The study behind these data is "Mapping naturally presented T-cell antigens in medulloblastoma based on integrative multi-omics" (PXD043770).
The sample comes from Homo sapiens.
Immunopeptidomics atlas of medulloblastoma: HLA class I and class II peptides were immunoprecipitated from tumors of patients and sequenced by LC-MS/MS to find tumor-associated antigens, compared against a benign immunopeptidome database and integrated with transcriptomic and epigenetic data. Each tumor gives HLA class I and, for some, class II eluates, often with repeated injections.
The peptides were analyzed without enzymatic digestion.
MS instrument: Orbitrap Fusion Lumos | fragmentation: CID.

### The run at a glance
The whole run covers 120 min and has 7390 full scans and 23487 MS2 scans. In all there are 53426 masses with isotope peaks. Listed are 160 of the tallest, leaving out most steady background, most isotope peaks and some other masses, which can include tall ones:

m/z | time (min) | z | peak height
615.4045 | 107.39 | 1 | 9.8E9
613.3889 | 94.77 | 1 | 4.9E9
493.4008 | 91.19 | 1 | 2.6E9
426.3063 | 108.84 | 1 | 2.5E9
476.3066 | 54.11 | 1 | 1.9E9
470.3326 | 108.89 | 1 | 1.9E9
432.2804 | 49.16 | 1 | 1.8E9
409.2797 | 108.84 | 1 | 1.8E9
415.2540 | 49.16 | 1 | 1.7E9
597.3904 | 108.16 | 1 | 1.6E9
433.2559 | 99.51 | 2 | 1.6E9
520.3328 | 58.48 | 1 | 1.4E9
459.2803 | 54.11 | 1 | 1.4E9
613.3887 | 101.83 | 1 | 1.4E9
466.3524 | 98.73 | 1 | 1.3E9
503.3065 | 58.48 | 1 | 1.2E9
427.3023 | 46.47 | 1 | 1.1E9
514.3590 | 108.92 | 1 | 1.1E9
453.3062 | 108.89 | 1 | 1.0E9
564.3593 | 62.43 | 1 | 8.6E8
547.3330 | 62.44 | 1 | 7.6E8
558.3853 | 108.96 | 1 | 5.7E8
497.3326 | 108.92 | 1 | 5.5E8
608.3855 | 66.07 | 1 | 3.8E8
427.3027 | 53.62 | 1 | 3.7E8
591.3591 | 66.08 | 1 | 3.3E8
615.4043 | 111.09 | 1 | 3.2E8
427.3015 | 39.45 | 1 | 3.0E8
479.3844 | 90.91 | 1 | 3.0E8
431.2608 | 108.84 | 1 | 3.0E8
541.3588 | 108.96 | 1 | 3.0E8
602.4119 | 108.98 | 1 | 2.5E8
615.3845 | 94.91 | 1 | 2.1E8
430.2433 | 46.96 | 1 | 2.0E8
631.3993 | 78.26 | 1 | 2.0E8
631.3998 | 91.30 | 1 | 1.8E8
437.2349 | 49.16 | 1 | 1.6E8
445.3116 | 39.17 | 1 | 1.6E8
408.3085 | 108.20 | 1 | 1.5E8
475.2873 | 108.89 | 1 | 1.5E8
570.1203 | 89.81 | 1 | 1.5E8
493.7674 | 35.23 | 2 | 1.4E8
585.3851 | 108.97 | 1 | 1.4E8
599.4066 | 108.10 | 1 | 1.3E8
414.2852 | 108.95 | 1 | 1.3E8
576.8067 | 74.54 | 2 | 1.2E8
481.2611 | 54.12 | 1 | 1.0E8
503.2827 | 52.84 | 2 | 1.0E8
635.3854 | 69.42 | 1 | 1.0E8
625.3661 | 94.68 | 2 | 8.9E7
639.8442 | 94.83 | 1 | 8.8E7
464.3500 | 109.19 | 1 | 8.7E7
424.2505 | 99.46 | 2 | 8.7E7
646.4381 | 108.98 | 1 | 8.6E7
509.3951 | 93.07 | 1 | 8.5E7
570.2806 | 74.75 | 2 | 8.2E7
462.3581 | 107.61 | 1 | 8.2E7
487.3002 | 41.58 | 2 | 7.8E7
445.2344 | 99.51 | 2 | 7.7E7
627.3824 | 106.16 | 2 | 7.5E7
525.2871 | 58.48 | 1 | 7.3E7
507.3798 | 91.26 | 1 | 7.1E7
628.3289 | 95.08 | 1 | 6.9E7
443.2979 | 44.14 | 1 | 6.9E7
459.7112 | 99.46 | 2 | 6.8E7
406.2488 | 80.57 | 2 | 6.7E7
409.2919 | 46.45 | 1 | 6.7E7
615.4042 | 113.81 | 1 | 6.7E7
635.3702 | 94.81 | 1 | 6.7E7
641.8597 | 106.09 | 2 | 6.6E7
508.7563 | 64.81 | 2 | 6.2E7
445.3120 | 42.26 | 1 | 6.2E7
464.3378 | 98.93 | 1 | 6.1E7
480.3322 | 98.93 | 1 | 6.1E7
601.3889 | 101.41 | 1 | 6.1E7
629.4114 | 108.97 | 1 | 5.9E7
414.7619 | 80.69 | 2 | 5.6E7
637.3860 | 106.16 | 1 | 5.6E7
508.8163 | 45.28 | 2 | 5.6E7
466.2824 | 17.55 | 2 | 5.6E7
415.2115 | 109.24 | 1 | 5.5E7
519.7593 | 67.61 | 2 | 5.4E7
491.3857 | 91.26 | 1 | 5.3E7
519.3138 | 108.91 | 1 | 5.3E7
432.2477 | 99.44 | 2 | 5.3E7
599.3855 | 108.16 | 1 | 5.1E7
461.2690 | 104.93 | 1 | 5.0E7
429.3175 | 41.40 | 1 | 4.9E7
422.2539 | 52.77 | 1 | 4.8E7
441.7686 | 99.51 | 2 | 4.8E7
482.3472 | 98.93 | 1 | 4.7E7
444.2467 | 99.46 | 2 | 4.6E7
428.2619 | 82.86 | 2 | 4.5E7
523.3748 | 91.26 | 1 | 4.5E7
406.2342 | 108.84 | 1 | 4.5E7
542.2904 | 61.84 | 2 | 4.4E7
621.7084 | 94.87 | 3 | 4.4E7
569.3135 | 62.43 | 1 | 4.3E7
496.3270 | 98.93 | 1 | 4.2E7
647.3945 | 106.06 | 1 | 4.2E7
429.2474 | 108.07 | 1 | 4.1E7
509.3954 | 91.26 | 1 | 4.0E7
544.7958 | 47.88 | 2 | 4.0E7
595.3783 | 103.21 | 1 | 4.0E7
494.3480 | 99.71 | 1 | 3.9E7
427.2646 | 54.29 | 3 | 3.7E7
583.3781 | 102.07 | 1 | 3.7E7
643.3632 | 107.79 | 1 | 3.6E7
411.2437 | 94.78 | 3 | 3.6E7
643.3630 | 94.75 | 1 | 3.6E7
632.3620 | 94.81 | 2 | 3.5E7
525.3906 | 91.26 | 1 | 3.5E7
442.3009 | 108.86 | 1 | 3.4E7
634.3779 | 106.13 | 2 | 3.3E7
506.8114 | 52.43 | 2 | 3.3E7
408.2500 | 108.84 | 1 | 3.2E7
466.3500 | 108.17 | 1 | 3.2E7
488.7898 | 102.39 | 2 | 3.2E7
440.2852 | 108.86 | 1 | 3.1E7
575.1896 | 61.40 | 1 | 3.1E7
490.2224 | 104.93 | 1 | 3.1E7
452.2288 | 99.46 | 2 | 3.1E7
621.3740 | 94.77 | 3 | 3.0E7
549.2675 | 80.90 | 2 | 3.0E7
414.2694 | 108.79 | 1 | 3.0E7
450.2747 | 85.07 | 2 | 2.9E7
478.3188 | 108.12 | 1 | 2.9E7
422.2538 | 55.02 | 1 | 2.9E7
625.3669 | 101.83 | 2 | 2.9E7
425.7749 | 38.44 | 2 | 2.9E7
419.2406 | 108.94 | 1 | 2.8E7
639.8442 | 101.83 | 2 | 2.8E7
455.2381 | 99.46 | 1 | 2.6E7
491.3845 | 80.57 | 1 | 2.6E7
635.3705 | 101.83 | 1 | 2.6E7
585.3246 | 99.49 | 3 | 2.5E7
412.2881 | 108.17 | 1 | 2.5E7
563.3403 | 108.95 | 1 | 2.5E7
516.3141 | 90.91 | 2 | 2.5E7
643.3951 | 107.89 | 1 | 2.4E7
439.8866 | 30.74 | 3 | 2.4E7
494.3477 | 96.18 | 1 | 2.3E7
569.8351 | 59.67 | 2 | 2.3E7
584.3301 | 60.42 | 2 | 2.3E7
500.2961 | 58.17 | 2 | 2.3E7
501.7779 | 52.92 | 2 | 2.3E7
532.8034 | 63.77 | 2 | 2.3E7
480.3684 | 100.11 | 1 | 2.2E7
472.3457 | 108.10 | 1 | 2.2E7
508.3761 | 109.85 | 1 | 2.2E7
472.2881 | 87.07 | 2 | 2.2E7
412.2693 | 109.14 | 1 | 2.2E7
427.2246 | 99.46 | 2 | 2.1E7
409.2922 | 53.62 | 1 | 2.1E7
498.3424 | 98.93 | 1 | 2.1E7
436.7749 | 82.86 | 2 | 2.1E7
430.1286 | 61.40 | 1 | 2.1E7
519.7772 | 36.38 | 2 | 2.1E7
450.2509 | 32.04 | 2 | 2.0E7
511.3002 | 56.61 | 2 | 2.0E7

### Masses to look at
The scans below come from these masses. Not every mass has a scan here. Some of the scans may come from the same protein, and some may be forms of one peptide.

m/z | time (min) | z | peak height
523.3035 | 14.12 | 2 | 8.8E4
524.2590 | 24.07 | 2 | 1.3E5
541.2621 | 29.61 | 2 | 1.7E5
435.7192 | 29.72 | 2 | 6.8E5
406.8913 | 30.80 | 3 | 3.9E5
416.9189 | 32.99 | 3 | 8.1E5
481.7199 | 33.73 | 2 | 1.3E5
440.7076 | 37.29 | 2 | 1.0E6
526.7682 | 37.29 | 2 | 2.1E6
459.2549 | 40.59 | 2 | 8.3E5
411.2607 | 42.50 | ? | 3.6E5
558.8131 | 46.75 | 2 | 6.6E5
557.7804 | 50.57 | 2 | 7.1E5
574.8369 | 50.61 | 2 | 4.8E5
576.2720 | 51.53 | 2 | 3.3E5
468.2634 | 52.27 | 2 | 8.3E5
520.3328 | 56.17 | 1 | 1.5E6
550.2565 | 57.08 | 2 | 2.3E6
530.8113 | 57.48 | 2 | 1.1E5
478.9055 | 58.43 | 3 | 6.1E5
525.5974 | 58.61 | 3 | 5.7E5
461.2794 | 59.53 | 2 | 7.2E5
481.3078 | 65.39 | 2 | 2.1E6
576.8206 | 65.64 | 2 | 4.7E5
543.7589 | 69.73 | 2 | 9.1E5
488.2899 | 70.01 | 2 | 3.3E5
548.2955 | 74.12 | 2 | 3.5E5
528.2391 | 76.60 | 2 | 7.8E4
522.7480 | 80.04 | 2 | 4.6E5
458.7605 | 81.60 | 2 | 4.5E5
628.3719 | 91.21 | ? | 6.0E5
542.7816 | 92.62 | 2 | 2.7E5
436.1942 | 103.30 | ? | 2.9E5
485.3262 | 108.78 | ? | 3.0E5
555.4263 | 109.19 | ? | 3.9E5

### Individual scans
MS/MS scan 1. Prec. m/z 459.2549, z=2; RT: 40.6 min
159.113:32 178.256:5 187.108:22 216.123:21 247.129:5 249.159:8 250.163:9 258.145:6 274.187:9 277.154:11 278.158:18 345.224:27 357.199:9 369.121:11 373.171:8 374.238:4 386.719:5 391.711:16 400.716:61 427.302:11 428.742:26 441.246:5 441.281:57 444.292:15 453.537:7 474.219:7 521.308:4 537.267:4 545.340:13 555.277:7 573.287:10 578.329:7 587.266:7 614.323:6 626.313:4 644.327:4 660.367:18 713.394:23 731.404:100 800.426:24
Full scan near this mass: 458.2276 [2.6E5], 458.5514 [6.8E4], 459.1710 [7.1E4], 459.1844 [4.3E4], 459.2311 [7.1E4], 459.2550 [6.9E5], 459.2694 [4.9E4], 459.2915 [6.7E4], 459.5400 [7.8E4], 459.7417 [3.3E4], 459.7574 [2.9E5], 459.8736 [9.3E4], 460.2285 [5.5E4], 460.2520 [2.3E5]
Matched peaks:
mz,ion
159.113,a(2)
187.108,b(2)
258.145,b(3)
274.187,y(2)
345.224,y(3)
357.199,y(7)-H2O^2
373.171,b(4)
391.711,b(8)-H2O^2
400.716,b(8)^2
444.292,y(4)
474.219,b(5)
545.340,y(5)
555.277,b(6)-H2O
573.287,b(6)
626.313,b(7)-H2O
644.327,b(7)
660.367,y(6)
713.394,y(7)-H2O
731.404,y(7)
800.426,b(8)
Sequences that fit:
- SVADTVARV (confidence 99%)
Source protein: Serine/threonine-protein kinase PLK2 (PLK2, Q9NYY3)

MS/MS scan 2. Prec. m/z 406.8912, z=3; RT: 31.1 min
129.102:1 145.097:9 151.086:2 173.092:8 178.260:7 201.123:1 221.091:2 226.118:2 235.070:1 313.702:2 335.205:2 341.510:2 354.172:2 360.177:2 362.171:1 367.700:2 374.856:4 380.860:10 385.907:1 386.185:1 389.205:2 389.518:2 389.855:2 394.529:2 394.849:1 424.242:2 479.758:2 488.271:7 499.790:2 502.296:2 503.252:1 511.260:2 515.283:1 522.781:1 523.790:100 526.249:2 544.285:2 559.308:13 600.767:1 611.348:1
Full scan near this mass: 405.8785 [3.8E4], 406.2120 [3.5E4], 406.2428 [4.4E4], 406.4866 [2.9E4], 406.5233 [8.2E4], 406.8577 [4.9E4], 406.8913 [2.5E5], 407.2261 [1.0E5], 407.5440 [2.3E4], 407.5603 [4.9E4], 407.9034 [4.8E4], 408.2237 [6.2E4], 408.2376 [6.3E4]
Matched peaks: none made
Sequences that fit: unknown

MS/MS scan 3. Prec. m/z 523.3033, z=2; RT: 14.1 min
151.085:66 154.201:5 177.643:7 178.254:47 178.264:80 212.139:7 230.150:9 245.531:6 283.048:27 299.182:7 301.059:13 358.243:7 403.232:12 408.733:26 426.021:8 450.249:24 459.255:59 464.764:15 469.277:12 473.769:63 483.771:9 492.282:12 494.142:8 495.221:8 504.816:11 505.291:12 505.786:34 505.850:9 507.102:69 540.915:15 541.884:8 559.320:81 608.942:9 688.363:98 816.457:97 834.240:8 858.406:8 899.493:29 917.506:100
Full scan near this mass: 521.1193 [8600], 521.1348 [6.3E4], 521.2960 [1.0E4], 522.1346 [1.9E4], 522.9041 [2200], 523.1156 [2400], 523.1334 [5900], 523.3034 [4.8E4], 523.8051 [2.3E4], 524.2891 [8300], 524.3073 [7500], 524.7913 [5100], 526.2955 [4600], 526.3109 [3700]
Matched peaks:
mz,ion
212.139,b(2)-H2O
230.150,b(2)
358.243,b(3)
403.232,y(3)
408.733,y(7)^2
450.249,y(8)-H2O^2
459.255,y(8)^2
464.764,b(8)^2
469.277,b(4)-H2O
559.320,y(5)
688.363,y(6)
816.457,y(7)
899.493,y(8)-H2O
917.506,y(8)
Sequences that fit:
- KTKEGVREV (confidence 99%)
Source protein: Rho-related GTP-binding protein RhoB (RHOB, P62745) (or a close relative)

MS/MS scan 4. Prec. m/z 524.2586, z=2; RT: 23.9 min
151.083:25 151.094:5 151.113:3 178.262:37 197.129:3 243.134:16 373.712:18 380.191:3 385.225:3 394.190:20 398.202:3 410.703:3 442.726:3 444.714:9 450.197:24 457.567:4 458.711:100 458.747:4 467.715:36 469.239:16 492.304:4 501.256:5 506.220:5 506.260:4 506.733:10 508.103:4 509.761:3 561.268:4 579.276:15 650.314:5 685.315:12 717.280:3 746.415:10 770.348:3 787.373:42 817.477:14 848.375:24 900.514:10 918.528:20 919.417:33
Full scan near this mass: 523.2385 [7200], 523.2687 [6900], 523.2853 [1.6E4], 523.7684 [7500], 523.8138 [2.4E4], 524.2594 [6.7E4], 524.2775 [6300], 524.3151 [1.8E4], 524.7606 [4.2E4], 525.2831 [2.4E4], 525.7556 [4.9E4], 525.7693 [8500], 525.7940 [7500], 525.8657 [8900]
Matched peaks:
mz,ion
243.134,y(2)-H2O
380.191,y(3)-H2O
394.190,b(7)^2
398.202,y(3)
450.197,b(8)-NH3^2
458.711,b(8)^2
469.239,y(4)
561.268,b(5)-H2O
579.276,b(5)
650.314,b(6)
685.315,y(6)
770.348,b(7)-NH3
787.373,b(7)
848.375,y(7)
919.417,y(8)
Sequences that fit:
- KAYSEAHEI (confidence 99%)
Source protein: 14-3-3 protein gamma (YWHAG, P61981)

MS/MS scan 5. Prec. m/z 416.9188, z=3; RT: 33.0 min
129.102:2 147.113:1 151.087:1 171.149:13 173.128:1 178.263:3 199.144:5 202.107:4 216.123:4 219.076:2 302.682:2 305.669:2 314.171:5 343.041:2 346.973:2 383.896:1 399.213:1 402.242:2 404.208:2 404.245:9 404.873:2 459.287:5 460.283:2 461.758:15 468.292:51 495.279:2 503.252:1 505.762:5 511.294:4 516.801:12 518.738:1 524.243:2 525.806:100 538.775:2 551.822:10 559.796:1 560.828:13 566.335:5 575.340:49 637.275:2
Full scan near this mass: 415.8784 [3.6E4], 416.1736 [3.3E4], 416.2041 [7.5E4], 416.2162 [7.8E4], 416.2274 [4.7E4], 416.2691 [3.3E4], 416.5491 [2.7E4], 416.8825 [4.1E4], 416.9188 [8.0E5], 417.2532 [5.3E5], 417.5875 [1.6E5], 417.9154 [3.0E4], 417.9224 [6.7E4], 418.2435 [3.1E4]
Matched peaks:
mz,ion
129.102,y(1)-H2O
147.113,y(1)
171.149,a(2)
199.144,b(2)
314.171,b(3)
383.896,y(9)^3
459.287,y(7)-H2O^2
468.292,y(7)^2
495.279,b(8)^2
516.801,y(8)-H2O^2
525.806,y(8)^2
551.822,b(9)^2
566.335,y(9)-H2O^2
575.340,y(9)^2
Sequences that fit:
- VVDYRTRVLK (confidence 99%)
Source protein: Astrocytic phosphoprotein PEA-15 (PEA15, Q15121)

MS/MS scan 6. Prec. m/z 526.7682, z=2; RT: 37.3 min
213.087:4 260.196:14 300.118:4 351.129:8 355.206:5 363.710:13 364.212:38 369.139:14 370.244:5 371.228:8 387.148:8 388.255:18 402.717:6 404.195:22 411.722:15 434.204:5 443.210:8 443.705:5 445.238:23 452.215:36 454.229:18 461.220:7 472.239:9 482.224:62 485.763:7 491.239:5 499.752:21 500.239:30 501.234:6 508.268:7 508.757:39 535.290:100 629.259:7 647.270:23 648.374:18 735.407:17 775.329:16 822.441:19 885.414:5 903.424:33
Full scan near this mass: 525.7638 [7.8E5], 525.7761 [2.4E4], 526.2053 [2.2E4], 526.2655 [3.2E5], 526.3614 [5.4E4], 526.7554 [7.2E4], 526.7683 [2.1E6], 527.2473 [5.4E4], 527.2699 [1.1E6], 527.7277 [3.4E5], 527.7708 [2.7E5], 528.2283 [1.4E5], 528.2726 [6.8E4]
Matched peaks:
mz,ion
213.087,b(2)-H2O
260.196,y(2)
300.118,b(3)-H2O
370.244,y(3)-H2O
371.228,y(3)-NH3
387.148,b(4)-H2O
388.255,y(3)
402.717,y(7)-H2O^2
404.195,int M[Oxidation]QK
411.722,y(7)^2
452.215,b(8)-H2O^2
461.220,b(8)^2
500.239,b(5)-H2O
535.290,y(4)
647.270,b(6)-H2O
648.374,y(5)
735.407,y(6)
775.329,b(7)-H2O
822.441,y(7)
903.424,b(8)-H2O
Sequences that fit:
- ETSSIM[Oxidation]QKL (confidence 99%)
Source protein: Centrosome-associated protein 350 (CEP350, Q5VT06)

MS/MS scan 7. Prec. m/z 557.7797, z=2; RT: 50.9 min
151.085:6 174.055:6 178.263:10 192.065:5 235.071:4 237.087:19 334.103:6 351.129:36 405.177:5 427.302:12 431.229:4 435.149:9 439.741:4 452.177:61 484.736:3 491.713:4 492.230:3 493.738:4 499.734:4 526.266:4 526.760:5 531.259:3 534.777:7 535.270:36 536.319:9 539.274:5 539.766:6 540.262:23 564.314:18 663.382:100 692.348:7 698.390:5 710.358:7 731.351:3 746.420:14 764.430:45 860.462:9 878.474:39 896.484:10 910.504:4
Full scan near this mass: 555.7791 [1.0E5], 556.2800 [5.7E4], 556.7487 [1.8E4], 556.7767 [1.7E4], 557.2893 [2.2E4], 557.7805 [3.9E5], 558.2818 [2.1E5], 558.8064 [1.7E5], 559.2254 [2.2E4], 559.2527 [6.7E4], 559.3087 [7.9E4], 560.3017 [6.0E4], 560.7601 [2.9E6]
Matched peaks: none made
Sequences that fit: no reliable match

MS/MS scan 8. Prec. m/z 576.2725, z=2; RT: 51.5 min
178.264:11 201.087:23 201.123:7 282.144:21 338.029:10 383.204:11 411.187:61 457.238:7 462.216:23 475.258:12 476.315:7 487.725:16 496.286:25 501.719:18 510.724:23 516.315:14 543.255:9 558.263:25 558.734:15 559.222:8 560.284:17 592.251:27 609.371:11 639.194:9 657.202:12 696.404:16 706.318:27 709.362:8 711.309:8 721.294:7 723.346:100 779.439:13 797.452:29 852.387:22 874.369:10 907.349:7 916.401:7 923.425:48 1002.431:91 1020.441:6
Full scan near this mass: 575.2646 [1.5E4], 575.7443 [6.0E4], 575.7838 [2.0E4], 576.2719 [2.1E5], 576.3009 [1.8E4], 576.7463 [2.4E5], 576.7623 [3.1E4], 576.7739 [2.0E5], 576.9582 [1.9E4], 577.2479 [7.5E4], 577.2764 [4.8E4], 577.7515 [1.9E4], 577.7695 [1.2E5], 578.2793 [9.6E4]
Matched peaks:
mz,ion
201.087,int AE
201.123,a(2)
282.144,b(3)-H2O
411.187,b(4)-H2O
462.216,y(7)^2
501.719,b(8)-H2O^2
510.724,b(8)^2
543.255,y(4)-NH3
560.284,y(4)
592.251,int YHYQ
706.318,y(5)-NH3
711.309,b(6)-H2O
723.346,y(5)
852.387,y(6)
874.369,b(7)-H2O
923.425,y(7)
1002.431,b(8)-H2O
1020.441,b(8)
Sequences that fit:
- EVAEYHYQL (confidence 99%)
Source protein: Superkiller complex protein 3 (SKIC3, Q6PGP7)

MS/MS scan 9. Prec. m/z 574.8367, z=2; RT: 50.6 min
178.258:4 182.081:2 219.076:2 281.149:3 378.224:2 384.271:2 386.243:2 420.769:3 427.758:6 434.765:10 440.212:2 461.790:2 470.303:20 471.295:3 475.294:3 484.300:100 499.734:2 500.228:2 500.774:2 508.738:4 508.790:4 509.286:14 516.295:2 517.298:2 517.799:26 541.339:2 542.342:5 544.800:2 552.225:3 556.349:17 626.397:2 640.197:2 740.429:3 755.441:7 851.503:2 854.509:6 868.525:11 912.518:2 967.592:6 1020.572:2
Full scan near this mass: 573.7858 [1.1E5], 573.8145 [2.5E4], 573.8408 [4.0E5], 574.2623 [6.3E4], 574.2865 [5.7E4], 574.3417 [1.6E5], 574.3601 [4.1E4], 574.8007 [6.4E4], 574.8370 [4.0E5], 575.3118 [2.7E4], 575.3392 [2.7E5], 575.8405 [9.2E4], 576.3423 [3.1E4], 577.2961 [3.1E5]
Matched peaks:
mz,ion
182.081,y(1)
281.149,y(2)
378.224,b(6)^2
384.271,b(3)
434.765,b(7)^2
475.294,b(8)-H2O^2
484.300,b(8)^2
626.397,b(5)
755.441,b(6)
851.503,b(7)-NH3
868.525,b(7)
967.592,b(8)
1020.572,y(8)
Sequences that fit:
- KVRELELVY (confidence 99%)
Source protein: Major vault protein (MVP, Q14764)

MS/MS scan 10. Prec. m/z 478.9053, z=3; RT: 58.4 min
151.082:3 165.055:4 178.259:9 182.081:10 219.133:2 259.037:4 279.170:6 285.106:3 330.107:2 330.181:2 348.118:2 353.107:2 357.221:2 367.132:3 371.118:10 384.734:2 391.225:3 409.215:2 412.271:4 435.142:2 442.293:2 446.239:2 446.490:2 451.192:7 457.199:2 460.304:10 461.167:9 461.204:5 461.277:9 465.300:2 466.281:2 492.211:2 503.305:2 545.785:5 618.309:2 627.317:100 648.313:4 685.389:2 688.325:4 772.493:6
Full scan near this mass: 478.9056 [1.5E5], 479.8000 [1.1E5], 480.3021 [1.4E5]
Matched peaks:
mz,ion
182.081,y(1)
357.221,b(3)
492.211,y(3)
545.785,b(9)^2
618.309,b(10)-H2O^2
627.317,b(10)^2
648.313,y(4)
688.325,b(6)
Sequences that fit:
- RSLSEDVRFYY (confidence 99%)
Source protein: Transmembrane protein 131 (TMEM131, Q92545)

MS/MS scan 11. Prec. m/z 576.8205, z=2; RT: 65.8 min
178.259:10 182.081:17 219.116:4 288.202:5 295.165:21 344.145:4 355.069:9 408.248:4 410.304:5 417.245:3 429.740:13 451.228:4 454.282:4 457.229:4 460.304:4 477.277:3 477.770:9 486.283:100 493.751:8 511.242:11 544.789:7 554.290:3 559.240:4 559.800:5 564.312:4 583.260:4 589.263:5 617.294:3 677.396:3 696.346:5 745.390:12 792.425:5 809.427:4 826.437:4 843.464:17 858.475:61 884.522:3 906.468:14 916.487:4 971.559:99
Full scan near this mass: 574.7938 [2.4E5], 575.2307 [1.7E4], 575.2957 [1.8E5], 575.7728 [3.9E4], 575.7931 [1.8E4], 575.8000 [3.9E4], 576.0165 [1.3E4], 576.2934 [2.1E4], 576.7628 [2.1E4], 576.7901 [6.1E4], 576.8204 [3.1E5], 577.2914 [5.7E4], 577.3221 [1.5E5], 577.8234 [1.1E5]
Matched peaks:
mz,ion
182.081,y(1)
295.165,y(2)
408.248,y(3)
429.740,b(7)^2
477.277,b(8)-H2O^2
477.770,b(8)-NH3^2
486.283,b(8)^2
745.390,b(6)
858.475,b(7)
971.559,b(8)
Sequences that fit:
- KLM[Oxidation]ENILLY (confidence 90%)
Source protein: Interleukin-1 receptor-associated kinase-like 2 (IRAK2, O43187)

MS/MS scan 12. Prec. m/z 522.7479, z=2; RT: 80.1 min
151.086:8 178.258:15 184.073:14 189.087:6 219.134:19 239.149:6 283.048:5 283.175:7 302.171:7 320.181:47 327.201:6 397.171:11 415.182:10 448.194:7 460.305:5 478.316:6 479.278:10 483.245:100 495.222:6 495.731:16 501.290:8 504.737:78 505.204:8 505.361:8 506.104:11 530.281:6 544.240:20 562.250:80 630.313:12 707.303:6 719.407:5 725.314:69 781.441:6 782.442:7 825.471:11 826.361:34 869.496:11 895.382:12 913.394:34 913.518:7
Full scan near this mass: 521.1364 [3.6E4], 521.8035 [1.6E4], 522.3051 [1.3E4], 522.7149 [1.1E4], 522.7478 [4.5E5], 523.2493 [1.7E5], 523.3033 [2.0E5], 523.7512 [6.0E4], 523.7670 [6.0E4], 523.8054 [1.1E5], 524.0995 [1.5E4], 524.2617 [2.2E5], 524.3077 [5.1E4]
Matched peaks:
mz,ion
189.087,int TS
219.134,y(2)
302.171,y(3)-H2O
320.181,y(3)
397.171,b(4)-H2O
415.182,b(4)
483.245,y(4)
544.240,b(5)-H2O
562.250,b(5)
630.313,y(5)
707.303,b(6)-H2O
725.314,b(6)
826.361,b(7)
895.382,b(8)-H2O
913.394,b(8)
Sequences that fit:
- EGIDFYTSI (confidence 99%)
Source protein: Heat shock cognate 71 kDa protein (HSPA8, P11142) (or a close relative)

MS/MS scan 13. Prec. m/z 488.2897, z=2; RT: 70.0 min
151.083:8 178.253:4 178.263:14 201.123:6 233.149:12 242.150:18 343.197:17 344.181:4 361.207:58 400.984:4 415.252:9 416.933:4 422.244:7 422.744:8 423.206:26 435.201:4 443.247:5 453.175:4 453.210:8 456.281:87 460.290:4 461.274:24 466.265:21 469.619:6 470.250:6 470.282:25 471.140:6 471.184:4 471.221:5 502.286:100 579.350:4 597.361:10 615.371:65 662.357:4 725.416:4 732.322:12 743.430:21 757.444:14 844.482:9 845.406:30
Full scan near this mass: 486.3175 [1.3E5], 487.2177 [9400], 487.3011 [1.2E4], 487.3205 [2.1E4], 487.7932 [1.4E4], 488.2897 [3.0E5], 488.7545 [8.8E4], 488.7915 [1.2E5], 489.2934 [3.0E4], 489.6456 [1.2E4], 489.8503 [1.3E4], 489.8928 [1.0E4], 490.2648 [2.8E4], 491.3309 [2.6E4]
Matched peaks:
mz,ion
201.123,b(2)
233.149,y(2)
242.150,int LQ
343.197,y(3)-H2O
344.181,y(3)-NH3
361.207,y(3)
415.252,int STIL
456.281,y(4)-H2O
502.286,b(5)
597.361,b(6)-H2O
615.371,b(6)
725.416,b(7)-H2O
743.430,b(7)
757.444,y(7)-H2O
844.482,b(8)
Sequences that fit:
- VTSTILQTI (confidence 99%)
Source protein: 26S proteasome non-ATPase regulatory subunit 2 (PSMD2, Q13200)

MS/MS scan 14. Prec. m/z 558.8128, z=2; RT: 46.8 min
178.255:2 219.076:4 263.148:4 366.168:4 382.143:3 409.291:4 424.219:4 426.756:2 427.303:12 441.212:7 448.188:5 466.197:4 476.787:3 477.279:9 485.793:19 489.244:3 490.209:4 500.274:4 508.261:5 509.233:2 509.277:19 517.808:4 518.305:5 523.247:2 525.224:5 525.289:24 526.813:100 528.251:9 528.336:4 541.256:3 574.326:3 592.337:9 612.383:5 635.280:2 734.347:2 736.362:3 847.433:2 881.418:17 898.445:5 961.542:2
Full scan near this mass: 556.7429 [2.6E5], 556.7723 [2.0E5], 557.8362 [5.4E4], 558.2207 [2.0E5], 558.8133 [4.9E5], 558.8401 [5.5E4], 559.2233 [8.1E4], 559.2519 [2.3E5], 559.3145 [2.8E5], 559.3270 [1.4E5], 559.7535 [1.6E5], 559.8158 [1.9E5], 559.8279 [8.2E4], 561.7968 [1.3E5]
Matched peaks:
mz,ion
263.148,b(4)^2
366.168,y(3)
426.756,b(7)^2
500.274,b(8)^2
508.261,b(4)-NH3
525.289,b(4)
526.813,prec-CH4SO^2
528.336,y(5)-CH4SO
574.326,y(5)-H2O
592.337,y(5)
Sequences that fit:
- RRPDLLTM[Oxidation]V (confidence 99%)
Source protein: Astrocytic phosphoprotein PEA-15 (PEA15, Q15121)

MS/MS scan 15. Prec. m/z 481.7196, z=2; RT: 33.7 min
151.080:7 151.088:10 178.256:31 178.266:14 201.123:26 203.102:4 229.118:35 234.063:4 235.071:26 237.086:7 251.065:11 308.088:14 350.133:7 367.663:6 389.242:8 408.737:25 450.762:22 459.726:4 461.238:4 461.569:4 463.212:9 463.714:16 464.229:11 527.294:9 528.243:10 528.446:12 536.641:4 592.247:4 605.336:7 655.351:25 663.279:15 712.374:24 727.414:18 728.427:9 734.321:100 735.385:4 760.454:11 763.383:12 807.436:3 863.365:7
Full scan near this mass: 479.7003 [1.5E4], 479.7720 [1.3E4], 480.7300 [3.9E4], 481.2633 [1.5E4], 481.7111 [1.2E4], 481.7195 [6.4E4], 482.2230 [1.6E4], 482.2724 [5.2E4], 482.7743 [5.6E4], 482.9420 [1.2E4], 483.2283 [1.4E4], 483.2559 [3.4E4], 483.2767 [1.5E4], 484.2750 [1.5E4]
Matched peaks: none made
Sequences that fit: none found

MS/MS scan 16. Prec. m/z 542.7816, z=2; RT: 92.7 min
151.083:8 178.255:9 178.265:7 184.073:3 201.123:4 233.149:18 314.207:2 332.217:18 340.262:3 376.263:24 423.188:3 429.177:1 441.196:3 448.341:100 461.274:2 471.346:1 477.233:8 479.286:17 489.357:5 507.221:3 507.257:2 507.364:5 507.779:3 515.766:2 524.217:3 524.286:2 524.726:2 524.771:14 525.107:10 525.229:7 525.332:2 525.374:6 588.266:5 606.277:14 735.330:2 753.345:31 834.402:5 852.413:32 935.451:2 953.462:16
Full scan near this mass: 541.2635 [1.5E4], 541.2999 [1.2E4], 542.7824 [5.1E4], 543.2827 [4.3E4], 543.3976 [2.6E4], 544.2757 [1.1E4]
Matched peaks:
mz,ion
201.123,a(2)
233.149,y(2)
314.207,y(3)-H2O
332.217,y(3)
441.196,b(4)-H2O
461.274,y(4)-H2O
477.233,int VTEF
479.286,y(4)
588.266,b(5)-H2O
606.277,b(5)
735.330,b(6)-H2O
753.345,b(6)
834.402,b(7)-H2O
852.413,b(7)
935.451,b(8)-H2O
953.462,b(8)
Sequences that fit:
- EVTEFFVTL (confidence 99%)
Source protein: E3 ubiquitin-protein ligase UBR4 (UBR4, Q5T4S7)

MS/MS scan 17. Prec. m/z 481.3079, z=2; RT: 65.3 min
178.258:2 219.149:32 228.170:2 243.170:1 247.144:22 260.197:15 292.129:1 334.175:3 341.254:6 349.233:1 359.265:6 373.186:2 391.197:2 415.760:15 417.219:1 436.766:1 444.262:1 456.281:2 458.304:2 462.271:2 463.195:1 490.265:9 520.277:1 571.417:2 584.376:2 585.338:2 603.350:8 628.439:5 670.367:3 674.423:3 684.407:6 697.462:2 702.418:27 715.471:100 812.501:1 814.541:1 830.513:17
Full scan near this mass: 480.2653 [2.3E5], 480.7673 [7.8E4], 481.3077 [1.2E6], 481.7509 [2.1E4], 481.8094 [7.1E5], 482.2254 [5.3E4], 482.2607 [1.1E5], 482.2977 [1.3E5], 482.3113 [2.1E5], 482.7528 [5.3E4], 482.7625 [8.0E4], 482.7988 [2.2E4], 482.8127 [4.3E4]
Matched peaks:
mz,ion
219.149,a(2)
228.170,int VK
243.170,y(2)-NH3
247.144,b(2)
260.197,y(2)
334.175,b(3)
341.254,y(3)-H2O
349.233,y(7)-H2O^2
359.265,y(3)
373.186,b(4)-H2O
391.197,b(4)
415.760,b(8)^2
462.271,a(5)
490.265,b(5)
571.417,y(5)
585.338,b(6)-H2O
603.350,b(6)
628.439,y(6)
674.423,a(7)
684.407,b(7)-H2O
697.462,y(7)-H2O
702.418,b(7)
715.471,y(7)
812.501,b(8)-H2O
814.541,y(8)
830.513,b(8)
Sequences that fit:
- FVSGVIVKI (confidence 99%)
Source protein: La-related protein 7 (LARP7, Q4G0J3)

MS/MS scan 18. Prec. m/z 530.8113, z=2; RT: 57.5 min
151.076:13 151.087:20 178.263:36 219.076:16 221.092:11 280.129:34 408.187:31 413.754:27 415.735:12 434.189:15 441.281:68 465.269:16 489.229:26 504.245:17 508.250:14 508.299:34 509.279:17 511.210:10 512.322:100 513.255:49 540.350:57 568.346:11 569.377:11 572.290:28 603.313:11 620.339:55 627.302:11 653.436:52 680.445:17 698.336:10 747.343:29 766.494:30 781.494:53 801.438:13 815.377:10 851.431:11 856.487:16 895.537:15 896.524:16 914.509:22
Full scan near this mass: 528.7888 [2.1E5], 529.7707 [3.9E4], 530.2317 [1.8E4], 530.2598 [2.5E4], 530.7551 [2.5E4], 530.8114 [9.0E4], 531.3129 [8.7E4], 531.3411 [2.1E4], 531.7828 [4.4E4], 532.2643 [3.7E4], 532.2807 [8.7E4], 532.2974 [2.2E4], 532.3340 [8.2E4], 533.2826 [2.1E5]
Matched peaks:
mz,ion
280.129,y(2)
408.187,y(3)
441.281,b(4)
504.245,y(4)-NH3
540.350,b(5)
603.313,y(5)-NH3
620.339,y(5)
653.436,b(6)
781.494,b(7)
895.537,b(8)
Sequences that fit:
- KVNVVLQNF (confidence 99%)
Source protein: Protein SDA1 homolog (SDAD1, Q9NVU7)

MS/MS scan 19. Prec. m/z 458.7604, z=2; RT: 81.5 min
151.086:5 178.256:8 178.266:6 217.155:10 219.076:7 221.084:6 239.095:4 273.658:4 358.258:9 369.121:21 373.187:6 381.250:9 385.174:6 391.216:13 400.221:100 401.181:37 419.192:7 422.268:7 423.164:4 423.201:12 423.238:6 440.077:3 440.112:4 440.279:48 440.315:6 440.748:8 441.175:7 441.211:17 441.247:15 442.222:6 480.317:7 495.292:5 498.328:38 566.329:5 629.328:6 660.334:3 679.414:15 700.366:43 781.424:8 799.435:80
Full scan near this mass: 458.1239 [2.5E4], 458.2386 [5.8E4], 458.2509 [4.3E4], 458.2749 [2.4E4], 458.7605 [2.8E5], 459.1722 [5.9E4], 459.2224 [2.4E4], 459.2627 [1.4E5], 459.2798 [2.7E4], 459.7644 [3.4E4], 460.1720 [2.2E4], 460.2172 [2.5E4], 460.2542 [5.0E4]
Matched peaks:
mz,ion
217.155,y(2)
381.250,int PIAV
401.181,b(4)-H2O
419.192,b(4)
498.328,y(5)
629.328,b(6)
700.366,b(7)
781.424,b(8)-H2O
799.435,b(8)
Sequences that fit:
- EAAFPIAVV (confidence 99%)
Source protein: mRNA export factor GLE1 (GLE1, Q53GS7)

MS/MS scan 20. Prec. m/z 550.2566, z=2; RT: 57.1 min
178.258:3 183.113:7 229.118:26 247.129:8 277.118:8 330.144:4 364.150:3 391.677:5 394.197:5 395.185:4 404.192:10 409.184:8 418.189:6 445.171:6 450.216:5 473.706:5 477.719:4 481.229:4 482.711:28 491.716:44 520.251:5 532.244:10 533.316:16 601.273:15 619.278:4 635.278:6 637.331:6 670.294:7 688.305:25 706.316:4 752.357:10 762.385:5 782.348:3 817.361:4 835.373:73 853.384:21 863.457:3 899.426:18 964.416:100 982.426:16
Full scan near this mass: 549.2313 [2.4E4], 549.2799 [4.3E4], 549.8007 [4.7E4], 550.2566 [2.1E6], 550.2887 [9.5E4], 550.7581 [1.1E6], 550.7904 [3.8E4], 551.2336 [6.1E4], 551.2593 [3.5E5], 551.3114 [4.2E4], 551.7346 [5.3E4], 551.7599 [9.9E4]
Matched peaks:
mz,ion
229.118,y(2)-H2O
247.129,y(2)
277.118,int FE
330.144,b(3)-H2O
364.150,int SFE
394.197,y(3)
418.189,b(7)-H2O^2
445.171,b(4)-H2O
450.216,y(7)^2
481.229,y(4)
482.711,b(8)-H2O^2
491.716,b(8)^2
520.251,int RSFE
601.273,b(5)-H2O
619.278,b(5)
637.331,y(5)
688.305,b(6)-H2O
706.316,b(6)
752.357,y(6)
835.373,b(7)-H2O
853.384,b(7)
899.426,y(7)
964.416,b(8)-H2O
982.426,b(8)
Sequences that fit:
- EAFDRSFEV (confidence 99%)
Source protein: L-xylulose reductase (DCXR, Q7Z4W1)

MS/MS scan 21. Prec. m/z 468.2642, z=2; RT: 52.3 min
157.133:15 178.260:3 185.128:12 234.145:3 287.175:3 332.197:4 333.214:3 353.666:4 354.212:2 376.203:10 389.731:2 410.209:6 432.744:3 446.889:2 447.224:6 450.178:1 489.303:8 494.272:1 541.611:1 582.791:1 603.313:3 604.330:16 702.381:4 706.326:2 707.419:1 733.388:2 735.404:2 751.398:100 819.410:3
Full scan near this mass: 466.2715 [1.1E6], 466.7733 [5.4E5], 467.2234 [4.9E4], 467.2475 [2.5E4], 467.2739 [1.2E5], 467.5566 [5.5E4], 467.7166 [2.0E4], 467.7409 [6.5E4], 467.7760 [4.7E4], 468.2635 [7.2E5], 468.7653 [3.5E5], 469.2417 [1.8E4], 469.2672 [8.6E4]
Matched peaks:
mz,ion
157.133,a(2)
185.128,b(2)
234.145,y(2)
332.197,b(3)
333.214,y(3)
376.203,y(7)^2
432.744,y(8)^2
447.224,b(4)
489.303,y(5)
603.313,b(6)
604.330,y(6)
702.381,b(7)
733.388,y(7)-H2O
751.398,y(7)
Sequences that fit:
- ALFDGVVSK (confidence 99%)
Source protein: Translation factor GUF1, mitochondrial (GUF1, Q8N442)

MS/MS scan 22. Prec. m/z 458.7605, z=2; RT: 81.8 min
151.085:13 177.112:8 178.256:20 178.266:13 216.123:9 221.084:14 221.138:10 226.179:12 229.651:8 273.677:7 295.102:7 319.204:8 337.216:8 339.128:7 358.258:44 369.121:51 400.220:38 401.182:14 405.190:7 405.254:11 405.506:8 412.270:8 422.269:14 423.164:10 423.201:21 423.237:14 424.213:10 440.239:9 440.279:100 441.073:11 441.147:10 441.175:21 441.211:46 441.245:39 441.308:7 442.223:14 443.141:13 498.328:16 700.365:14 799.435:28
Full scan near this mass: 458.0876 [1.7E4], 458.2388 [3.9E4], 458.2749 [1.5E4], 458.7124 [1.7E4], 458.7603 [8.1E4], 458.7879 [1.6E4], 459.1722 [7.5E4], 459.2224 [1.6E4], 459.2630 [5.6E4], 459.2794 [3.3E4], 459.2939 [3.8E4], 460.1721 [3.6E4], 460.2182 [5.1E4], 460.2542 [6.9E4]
The same precursor as scan 19 and at about the same time. Shared peaks include scan 19's b(7), b(8) and y(5).
Matched peaks:
mz,ion
401.182,b(4)-H2O
498.328,y(5)
700.365,b(7)
799.435,b(8)
Sequences that fit:
- EAAFPIAVV (confidence 90%)
Source protein: mRNA export factor GLE1 (GLE1, Q53GS7)

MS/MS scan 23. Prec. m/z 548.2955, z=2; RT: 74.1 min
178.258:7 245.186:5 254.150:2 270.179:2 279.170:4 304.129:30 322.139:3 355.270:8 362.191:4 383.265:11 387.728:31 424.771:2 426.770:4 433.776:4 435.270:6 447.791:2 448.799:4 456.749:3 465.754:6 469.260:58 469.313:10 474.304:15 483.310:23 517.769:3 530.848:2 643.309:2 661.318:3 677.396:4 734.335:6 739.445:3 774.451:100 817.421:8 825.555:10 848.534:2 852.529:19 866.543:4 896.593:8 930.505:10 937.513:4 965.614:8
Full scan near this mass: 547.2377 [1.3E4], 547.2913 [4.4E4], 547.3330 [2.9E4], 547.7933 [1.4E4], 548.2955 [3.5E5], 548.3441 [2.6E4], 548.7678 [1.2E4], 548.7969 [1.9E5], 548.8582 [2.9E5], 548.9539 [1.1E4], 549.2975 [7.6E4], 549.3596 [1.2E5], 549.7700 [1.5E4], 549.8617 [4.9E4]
Matched peaks:
mz,ion
279.170,y(2)
304.129,b(3)-H2O
322.139,b(3)
387.728,y(6)^2
435.270,y(3)
456.749,b(8)-H2O^2
465.754,b(8)^2
469.260,y(7)^2
643.309,b(6)-H2O
661.318,b(6)
677.396,y(5)
774.451,y(6)
817.421,b(7)
930.505,b(8)
937.513,y(7)
Sequences that fit:
- ASYPELRLF (confidence 99%)
Source protein: Cartilage-associated protein (CRTAP, O75718)

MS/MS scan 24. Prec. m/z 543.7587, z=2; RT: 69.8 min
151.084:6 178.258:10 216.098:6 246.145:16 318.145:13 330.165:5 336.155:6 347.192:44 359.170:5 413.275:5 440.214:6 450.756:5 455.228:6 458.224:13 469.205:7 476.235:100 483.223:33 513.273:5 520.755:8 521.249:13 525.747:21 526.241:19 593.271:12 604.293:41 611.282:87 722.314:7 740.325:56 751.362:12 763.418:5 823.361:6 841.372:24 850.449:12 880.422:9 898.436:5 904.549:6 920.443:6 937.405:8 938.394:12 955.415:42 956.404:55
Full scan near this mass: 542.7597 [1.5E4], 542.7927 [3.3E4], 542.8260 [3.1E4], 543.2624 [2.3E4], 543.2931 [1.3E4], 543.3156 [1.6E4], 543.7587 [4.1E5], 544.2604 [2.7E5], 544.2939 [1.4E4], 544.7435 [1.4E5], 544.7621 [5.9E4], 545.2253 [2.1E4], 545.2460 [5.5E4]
Matched peaks:
mz,ion
216.098,int TN
246.145,y(2)
318.145,b(3)-H2O
330.165,y(3)-NH3
336.155,b(3)
347.192,y(3)
455.228,a(4)
458.224,y(4)-H2O
476.235,y(4)
483.223,b(4)
593.271,b(5)-H2O
604.293,y(5)
611.282,b(5)
722.314,b(6)-H2O
740.325,b(6)
751.362,y(6)
823.361,b(7)-H2O
841.372,b(7)
880.422,y(7)-H2O
898.436,y(7)
937.405,b(8)-H2O
938.394,b(8)-NH3
955.415,b(8)
Sequences that fit:
- STFFQETNI (confidence 99%)
Source protein: UBA-like domain-containing protein 2 (UBALD2, Q8IYN6)

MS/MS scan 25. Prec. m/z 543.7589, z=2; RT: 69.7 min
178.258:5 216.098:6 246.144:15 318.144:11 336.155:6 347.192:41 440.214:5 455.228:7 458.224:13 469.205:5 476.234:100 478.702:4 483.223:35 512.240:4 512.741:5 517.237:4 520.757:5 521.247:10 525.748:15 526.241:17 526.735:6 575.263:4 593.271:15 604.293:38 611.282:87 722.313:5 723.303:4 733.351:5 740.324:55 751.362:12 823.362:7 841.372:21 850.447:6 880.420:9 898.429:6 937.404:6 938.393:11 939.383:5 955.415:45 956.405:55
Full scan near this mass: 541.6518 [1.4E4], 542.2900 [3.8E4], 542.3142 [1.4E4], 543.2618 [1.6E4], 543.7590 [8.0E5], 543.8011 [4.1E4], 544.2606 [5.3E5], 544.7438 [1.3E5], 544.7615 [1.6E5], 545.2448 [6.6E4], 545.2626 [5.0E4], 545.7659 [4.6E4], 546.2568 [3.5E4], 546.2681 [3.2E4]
The same precursor as scan 24 and at about the same time. Shared peaks include scan 24's b(7), b(8), y(2), y(3), y(4), y(5), y(6) and y(7).
Matched peaks:
mz,ion
216.098,int TN
246.144,y(2)
318.144,b(3)-H2O
336.155,b(3)
347.192,y(3)
455.228,a(4)
458.224,y(4)-H2O
476.234,y(4)
483.223,b(4)
593.271,b(5)-H2O
604.293,y(5)
611.282,b(5)
722.313,b(6)-H2O
723.303,b(6)-NH3
733.351,y(6)-H2O
740.324,b(6)
751.362,y(6)
823.362,b(7)-H2O
841.372,b(7)
880.420,y(7)-H2O
898.429,y(7)
937.404,b(8)-H2O
938.393,b(8)-NH3
955.415,b(8)
Sequences that fit:
- STFFQETNI (confidence 99%)
Source protein: UBA-like domain-containing protein 2 (UBALD2, Q8IYN6)

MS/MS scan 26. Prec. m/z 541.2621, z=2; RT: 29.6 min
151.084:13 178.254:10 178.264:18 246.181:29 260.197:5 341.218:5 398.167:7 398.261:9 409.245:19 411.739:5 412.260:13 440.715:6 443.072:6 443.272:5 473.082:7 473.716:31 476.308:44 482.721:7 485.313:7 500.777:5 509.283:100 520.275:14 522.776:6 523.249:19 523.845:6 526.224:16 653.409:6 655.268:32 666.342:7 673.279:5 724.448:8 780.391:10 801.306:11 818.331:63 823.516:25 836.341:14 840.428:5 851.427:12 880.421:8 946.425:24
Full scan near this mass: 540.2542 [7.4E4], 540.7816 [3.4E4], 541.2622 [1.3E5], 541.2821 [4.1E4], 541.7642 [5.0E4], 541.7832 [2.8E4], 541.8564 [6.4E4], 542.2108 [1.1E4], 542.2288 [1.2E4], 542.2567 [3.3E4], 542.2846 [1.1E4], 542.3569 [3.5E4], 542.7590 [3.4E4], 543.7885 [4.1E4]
Matched peaks:
mz,ion
246.181,y(2)
398.167,b(4)-H2O
409.245,y(3)
473.716,b(8)-H2O^2
482.721,b(8)^2
520.275,y(4)-H2O
526.224,b(5)-H2O
655.268,b(6)-H2O
666.342,y(5)
673.279,b(6)
780.391,y(6)
818.331,b(7)-H2O
836.341,b(7)
851.427,y(7)
946.425,b(8)-H2O
Sequences that fit:
- ETANQEYKV (confidence 99%)
Source protein: Palladin (PALLD, Q8WX93)

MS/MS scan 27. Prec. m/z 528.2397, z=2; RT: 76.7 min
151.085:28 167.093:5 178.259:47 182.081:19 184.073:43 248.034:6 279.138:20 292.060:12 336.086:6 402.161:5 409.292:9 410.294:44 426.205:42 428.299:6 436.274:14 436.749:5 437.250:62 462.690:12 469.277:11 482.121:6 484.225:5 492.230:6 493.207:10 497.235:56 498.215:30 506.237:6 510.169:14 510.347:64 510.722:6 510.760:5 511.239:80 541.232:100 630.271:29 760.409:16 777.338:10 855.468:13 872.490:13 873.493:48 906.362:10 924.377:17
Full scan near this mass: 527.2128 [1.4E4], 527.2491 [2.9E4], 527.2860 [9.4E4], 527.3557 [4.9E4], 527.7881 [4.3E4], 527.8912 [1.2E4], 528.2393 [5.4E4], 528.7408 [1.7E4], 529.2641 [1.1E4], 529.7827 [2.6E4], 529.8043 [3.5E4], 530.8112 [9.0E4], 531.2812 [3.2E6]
Matched peaks:
mz,ion
279.138,y(2)
402.161,b(4)
426.205,y(3)
497.235,b(5)-H2O
498.215,b(5)-NH3
541.232,y(4)
630.271,b(6)
777.338,b(7)
906.362,b(8)-H2O
924.377,b(8)
Sequences that fit:
- ESANLDFM[Oxidation]L (confidence 99%)
Source protein: TRAF-type zinc finger domain-containing protein 1 (TRAFD1, O14545)

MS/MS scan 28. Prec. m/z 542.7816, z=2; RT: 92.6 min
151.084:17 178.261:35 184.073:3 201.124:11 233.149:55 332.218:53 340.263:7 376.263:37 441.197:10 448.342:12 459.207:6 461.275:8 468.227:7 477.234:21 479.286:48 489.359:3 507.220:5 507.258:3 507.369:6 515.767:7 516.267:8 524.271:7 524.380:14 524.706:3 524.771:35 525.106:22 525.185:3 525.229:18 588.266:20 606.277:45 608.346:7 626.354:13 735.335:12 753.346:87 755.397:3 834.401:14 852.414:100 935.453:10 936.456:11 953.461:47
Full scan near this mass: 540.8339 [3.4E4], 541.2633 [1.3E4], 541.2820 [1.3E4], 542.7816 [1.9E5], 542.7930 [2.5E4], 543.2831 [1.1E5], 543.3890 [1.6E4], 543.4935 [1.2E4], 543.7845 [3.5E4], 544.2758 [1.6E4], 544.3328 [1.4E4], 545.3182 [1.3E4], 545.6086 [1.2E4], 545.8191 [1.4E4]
The same precursor as scan 16 and at about the same time. The peaks in common include that scan's b(5), b(6), b(7), b(8), y(2), y(3) and y(4).
Matched peaks:
mz,ion
201.124,a(2)
233.149,y(2)
332.218,y(3)
441.197,b(4)-H2O
459.207,b(4)
461.275,y(4)-H2O
477.234,int VTEF
479.286,y(4)
588.266,b(5)-H2O
606.277,b(5)
608.346,y(5)-H2O
626.354,y(5)
735.335,b(6)-H2O
753.346,b(6)
755.397,y(6)
834.401,b(7)-H2O
852.414,b(7)
935.453,b(8)-H2O
936.456,b(8)-H2O isotope
953.461,b(8)
Sequences that fit:
- EVTEFFVTL (confidence 99%)
Source protein: E3 ubiquitin-protein ligase UBR4 (UBR4, Q5T4S7)

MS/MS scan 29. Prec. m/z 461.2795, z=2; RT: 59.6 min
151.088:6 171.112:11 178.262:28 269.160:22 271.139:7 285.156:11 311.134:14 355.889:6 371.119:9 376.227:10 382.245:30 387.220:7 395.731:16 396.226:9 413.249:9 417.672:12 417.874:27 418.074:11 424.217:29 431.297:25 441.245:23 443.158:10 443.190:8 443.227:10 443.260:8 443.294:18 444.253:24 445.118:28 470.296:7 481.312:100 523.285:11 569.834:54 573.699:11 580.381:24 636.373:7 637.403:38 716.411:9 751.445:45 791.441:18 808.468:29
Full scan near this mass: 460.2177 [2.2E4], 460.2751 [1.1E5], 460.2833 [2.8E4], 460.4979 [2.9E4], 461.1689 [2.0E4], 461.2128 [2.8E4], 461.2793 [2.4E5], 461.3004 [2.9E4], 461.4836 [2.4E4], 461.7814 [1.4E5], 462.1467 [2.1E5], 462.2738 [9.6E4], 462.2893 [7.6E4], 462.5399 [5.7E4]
Matched peaks:
mz,ion
171.112,b(2)
269.160,y(2)
271.139,int NGV
285.156,b(3)
376.227,y(7)^2
382.245,y(3)
387.220,b(8)-NH3^2
395.731,b(8)^2
396.226,y(8)-NH3^2
413.249,a(5)
424.217,b(5)-NH3
441.245,b(5)
481.312,y(4)
523.285,b(6)-NH3
580.381,y(5)
636.373,b(7)-NH3
637.403,y(6)
751.445,y(7)
791.441,y(8)-NH3
808.468,y(8)
Sequences that fit:
- IGNGVVIHL (confidence 99%)
Source protein: Adenylosuccinate synthetase isozyme 2 (ADSS2, P30520) (or a close relative)

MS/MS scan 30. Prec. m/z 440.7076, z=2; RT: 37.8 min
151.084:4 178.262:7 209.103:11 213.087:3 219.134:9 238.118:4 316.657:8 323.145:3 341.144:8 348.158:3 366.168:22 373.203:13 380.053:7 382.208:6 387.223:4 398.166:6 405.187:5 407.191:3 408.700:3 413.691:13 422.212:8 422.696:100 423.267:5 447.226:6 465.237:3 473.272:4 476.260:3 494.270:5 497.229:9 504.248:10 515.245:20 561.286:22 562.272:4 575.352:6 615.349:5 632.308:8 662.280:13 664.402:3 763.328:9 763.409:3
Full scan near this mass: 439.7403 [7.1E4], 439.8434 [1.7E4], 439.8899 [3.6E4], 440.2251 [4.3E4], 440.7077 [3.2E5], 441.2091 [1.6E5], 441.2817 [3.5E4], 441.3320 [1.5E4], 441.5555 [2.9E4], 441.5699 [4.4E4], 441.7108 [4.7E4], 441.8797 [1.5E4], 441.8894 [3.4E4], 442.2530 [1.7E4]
Matched peaks:
mz,ion
213.087,b(2)-H2O
219.134,y(2)
341.144,b(4)-H2O
348.158,y(3)-H2O
366.168,y(3)
398.166,b(5)-H2O
447.226,y(4)-H2O
465.237,y(4)
497.229,b(6)-H2O
504.248,y(5)-H2O
515.245,b(6)
632.308,y(7)-H2O
662.280,b(7)
763.328,b(8)
Sequences that fit:
- ETAGGVM[Oxidation]TV (confidence 99%)
Source protein: Heat shock cognate 71 kDa protein (HSPA8, P11142)

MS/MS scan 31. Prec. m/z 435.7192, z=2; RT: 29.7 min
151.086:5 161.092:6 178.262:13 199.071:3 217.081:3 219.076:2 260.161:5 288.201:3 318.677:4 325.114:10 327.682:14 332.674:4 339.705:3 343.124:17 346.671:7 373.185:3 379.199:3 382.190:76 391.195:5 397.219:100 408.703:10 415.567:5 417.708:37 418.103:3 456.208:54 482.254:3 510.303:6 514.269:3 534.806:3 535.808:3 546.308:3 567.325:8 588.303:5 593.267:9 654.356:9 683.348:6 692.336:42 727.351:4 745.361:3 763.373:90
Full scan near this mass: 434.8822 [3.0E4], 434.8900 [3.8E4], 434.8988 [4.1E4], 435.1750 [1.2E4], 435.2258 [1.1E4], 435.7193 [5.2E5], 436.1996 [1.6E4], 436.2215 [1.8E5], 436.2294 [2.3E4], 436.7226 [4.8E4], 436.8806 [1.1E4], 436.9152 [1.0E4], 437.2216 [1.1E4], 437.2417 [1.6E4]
Matched peaks:
mz,ion
161.092,y(2)
199.071,b(2)-H2O
217.081,b(2)
260.161,y(3)
318.677,y(7)-H2O^2
327.682,y(7)^2
343.124,b(4)-H2O
346.671,b(7)-H2O^2
382.190,b(8)-H2O^2
391.195,b(8)^2
397.219,y(4)
456.208,b(5)-H2O
510.303,y(5)
567.325,y(6)
593.267,b(6)-H2O
654.356,y(7)
692.336,b(7)-H2O
763.373,b(8)-H2O
Sequences that fit:
- ESSGIHVAA (confidence 99%)
Source protein: Multifunctional protein CAD (CAD, P27708)

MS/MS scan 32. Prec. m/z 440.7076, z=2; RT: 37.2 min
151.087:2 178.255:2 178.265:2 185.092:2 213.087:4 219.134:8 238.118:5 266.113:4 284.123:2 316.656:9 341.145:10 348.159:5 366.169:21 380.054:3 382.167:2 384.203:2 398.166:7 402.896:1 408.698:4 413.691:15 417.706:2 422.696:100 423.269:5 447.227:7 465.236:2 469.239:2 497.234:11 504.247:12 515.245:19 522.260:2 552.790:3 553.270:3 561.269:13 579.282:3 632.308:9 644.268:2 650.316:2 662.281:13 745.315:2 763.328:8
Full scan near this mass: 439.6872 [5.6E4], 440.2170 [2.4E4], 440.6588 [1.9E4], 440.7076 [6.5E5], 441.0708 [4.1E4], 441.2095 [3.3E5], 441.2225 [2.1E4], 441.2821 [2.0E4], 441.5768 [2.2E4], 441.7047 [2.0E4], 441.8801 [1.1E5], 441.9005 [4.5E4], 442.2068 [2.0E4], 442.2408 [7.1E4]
The same precursor as scan 30. The peaks in common include scan 30's b(6), b(7), b(8), y(2), y(3) and y(4).
Matched peaks:
mz,ion
213.087,b(2)-H2O
219.134,y(2)
284.123,b(3)-H2O
341.145,b(4)-H2O
348.159,y(3)-H2O
366.169,y(3)
398.166,b(5)-H2O
447.227,y(4)-H2O
465.236,y(4)
497.234,b(6)-H2O
504.247,y(5)-H2O
515.245,b(6)
522.260,y(5)
561.269,y(6)-H2O
579.282,y(6)
632.308,y(7)-H2O
644.268,b(7)-H2O
650.316,y(7)
662.281,b(7)
745.315,b(8)-H2O
763.328,b(8)
Sequences that fit:
- ETAGGVM[Oxidation]TV (confidence 99%)
Source protein: Heat shock cognate 71 kDa protein (HSPA8, P11142)

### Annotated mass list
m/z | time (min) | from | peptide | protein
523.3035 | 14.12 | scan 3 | KTKEGVREV | RHOB (or a close relative)
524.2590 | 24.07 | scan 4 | KAYSEAHEI | YWHAG
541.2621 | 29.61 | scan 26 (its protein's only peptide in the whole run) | ETANQEYKV | PALLD (rests on one peptide)
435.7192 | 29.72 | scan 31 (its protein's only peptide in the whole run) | ESSGIHVAA | CAD (rests on one peptide)
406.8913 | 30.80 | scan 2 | unassigned | -
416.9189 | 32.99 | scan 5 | VVDYRTRVLK | PEA15
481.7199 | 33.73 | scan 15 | unassigned | -
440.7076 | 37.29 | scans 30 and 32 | ETAGGVM[Oxidation]TV | HSPA8
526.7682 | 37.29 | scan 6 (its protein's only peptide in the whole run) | ETSSIM[Oxidation]QKL | CEP350 (rests on one peptide)
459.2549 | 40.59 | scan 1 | SVADTVARV | PLK2
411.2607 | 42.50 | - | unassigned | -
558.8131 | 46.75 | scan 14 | RRPDLLTM[Oxidation]V | PEA15
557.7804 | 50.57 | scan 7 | unassigned | -
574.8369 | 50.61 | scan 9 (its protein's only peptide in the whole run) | KVRELELVY | MVP (rests on one peptide)
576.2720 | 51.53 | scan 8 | EVAEYHYQL | SKIC3
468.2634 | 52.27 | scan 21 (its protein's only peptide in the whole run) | ALFDGVVSK | GUF1 (rests on one peptide)
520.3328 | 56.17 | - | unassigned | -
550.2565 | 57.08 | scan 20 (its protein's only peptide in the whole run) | EAFDRSFEV | DCXR (rests on one peptide)
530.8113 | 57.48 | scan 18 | KVNVVLQNF | SDAD1
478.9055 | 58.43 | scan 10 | RSLSEDVRFYY | TMEM131
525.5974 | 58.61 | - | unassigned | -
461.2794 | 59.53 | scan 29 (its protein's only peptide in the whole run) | IGNGVVIHL | ADSS2 (or a close relative) (rests on one peptide)
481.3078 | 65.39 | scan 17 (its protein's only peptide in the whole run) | FVSGVIVKI | LARP7 (rests on one peptide)
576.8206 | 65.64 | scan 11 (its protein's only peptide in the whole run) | KLM[Oxidation]ENILLY | IRAK2 (rests on one peptide)
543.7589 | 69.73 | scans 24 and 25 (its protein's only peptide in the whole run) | STFFQETNI | UBALD2 (rests on one peptide)
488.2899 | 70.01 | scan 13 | VTSTILQTI | PSMD2
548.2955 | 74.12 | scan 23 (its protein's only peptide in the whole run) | ASYPELRLF | CRTAP (rests on one peptide)
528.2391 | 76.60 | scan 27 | ESANLDFM[Oxidation]L | TRAFD1
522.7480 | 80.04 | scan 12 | EGIDFYTSI | HSPA8 (or a close relative)
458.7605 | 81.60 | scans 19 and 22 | EAAFPIAVV | GLE1
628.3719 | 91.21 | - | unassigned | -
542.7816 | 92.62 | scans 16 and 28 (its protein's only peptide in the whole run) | EVTEFFVTL | UBR4 (rests on one peptide)
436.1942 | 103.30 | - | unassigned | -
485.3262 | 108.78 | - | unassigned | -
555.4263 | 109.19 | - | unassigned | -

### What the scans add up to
- Scans 5 and 14: 2 peptides of Astrocytic phosphoprotein PEA-15 (PEA15, Q15121). These scans cover residues 71-88 of its 130 residues.
- Scans 12, 30 and 32: 2 peptides of Heat shock cognate 71 kDa protein (HSPA8, P11142). These scans cover residues 289-297 and 404-412 of its 646 residues. 1 of the peptides could also come from a close relative.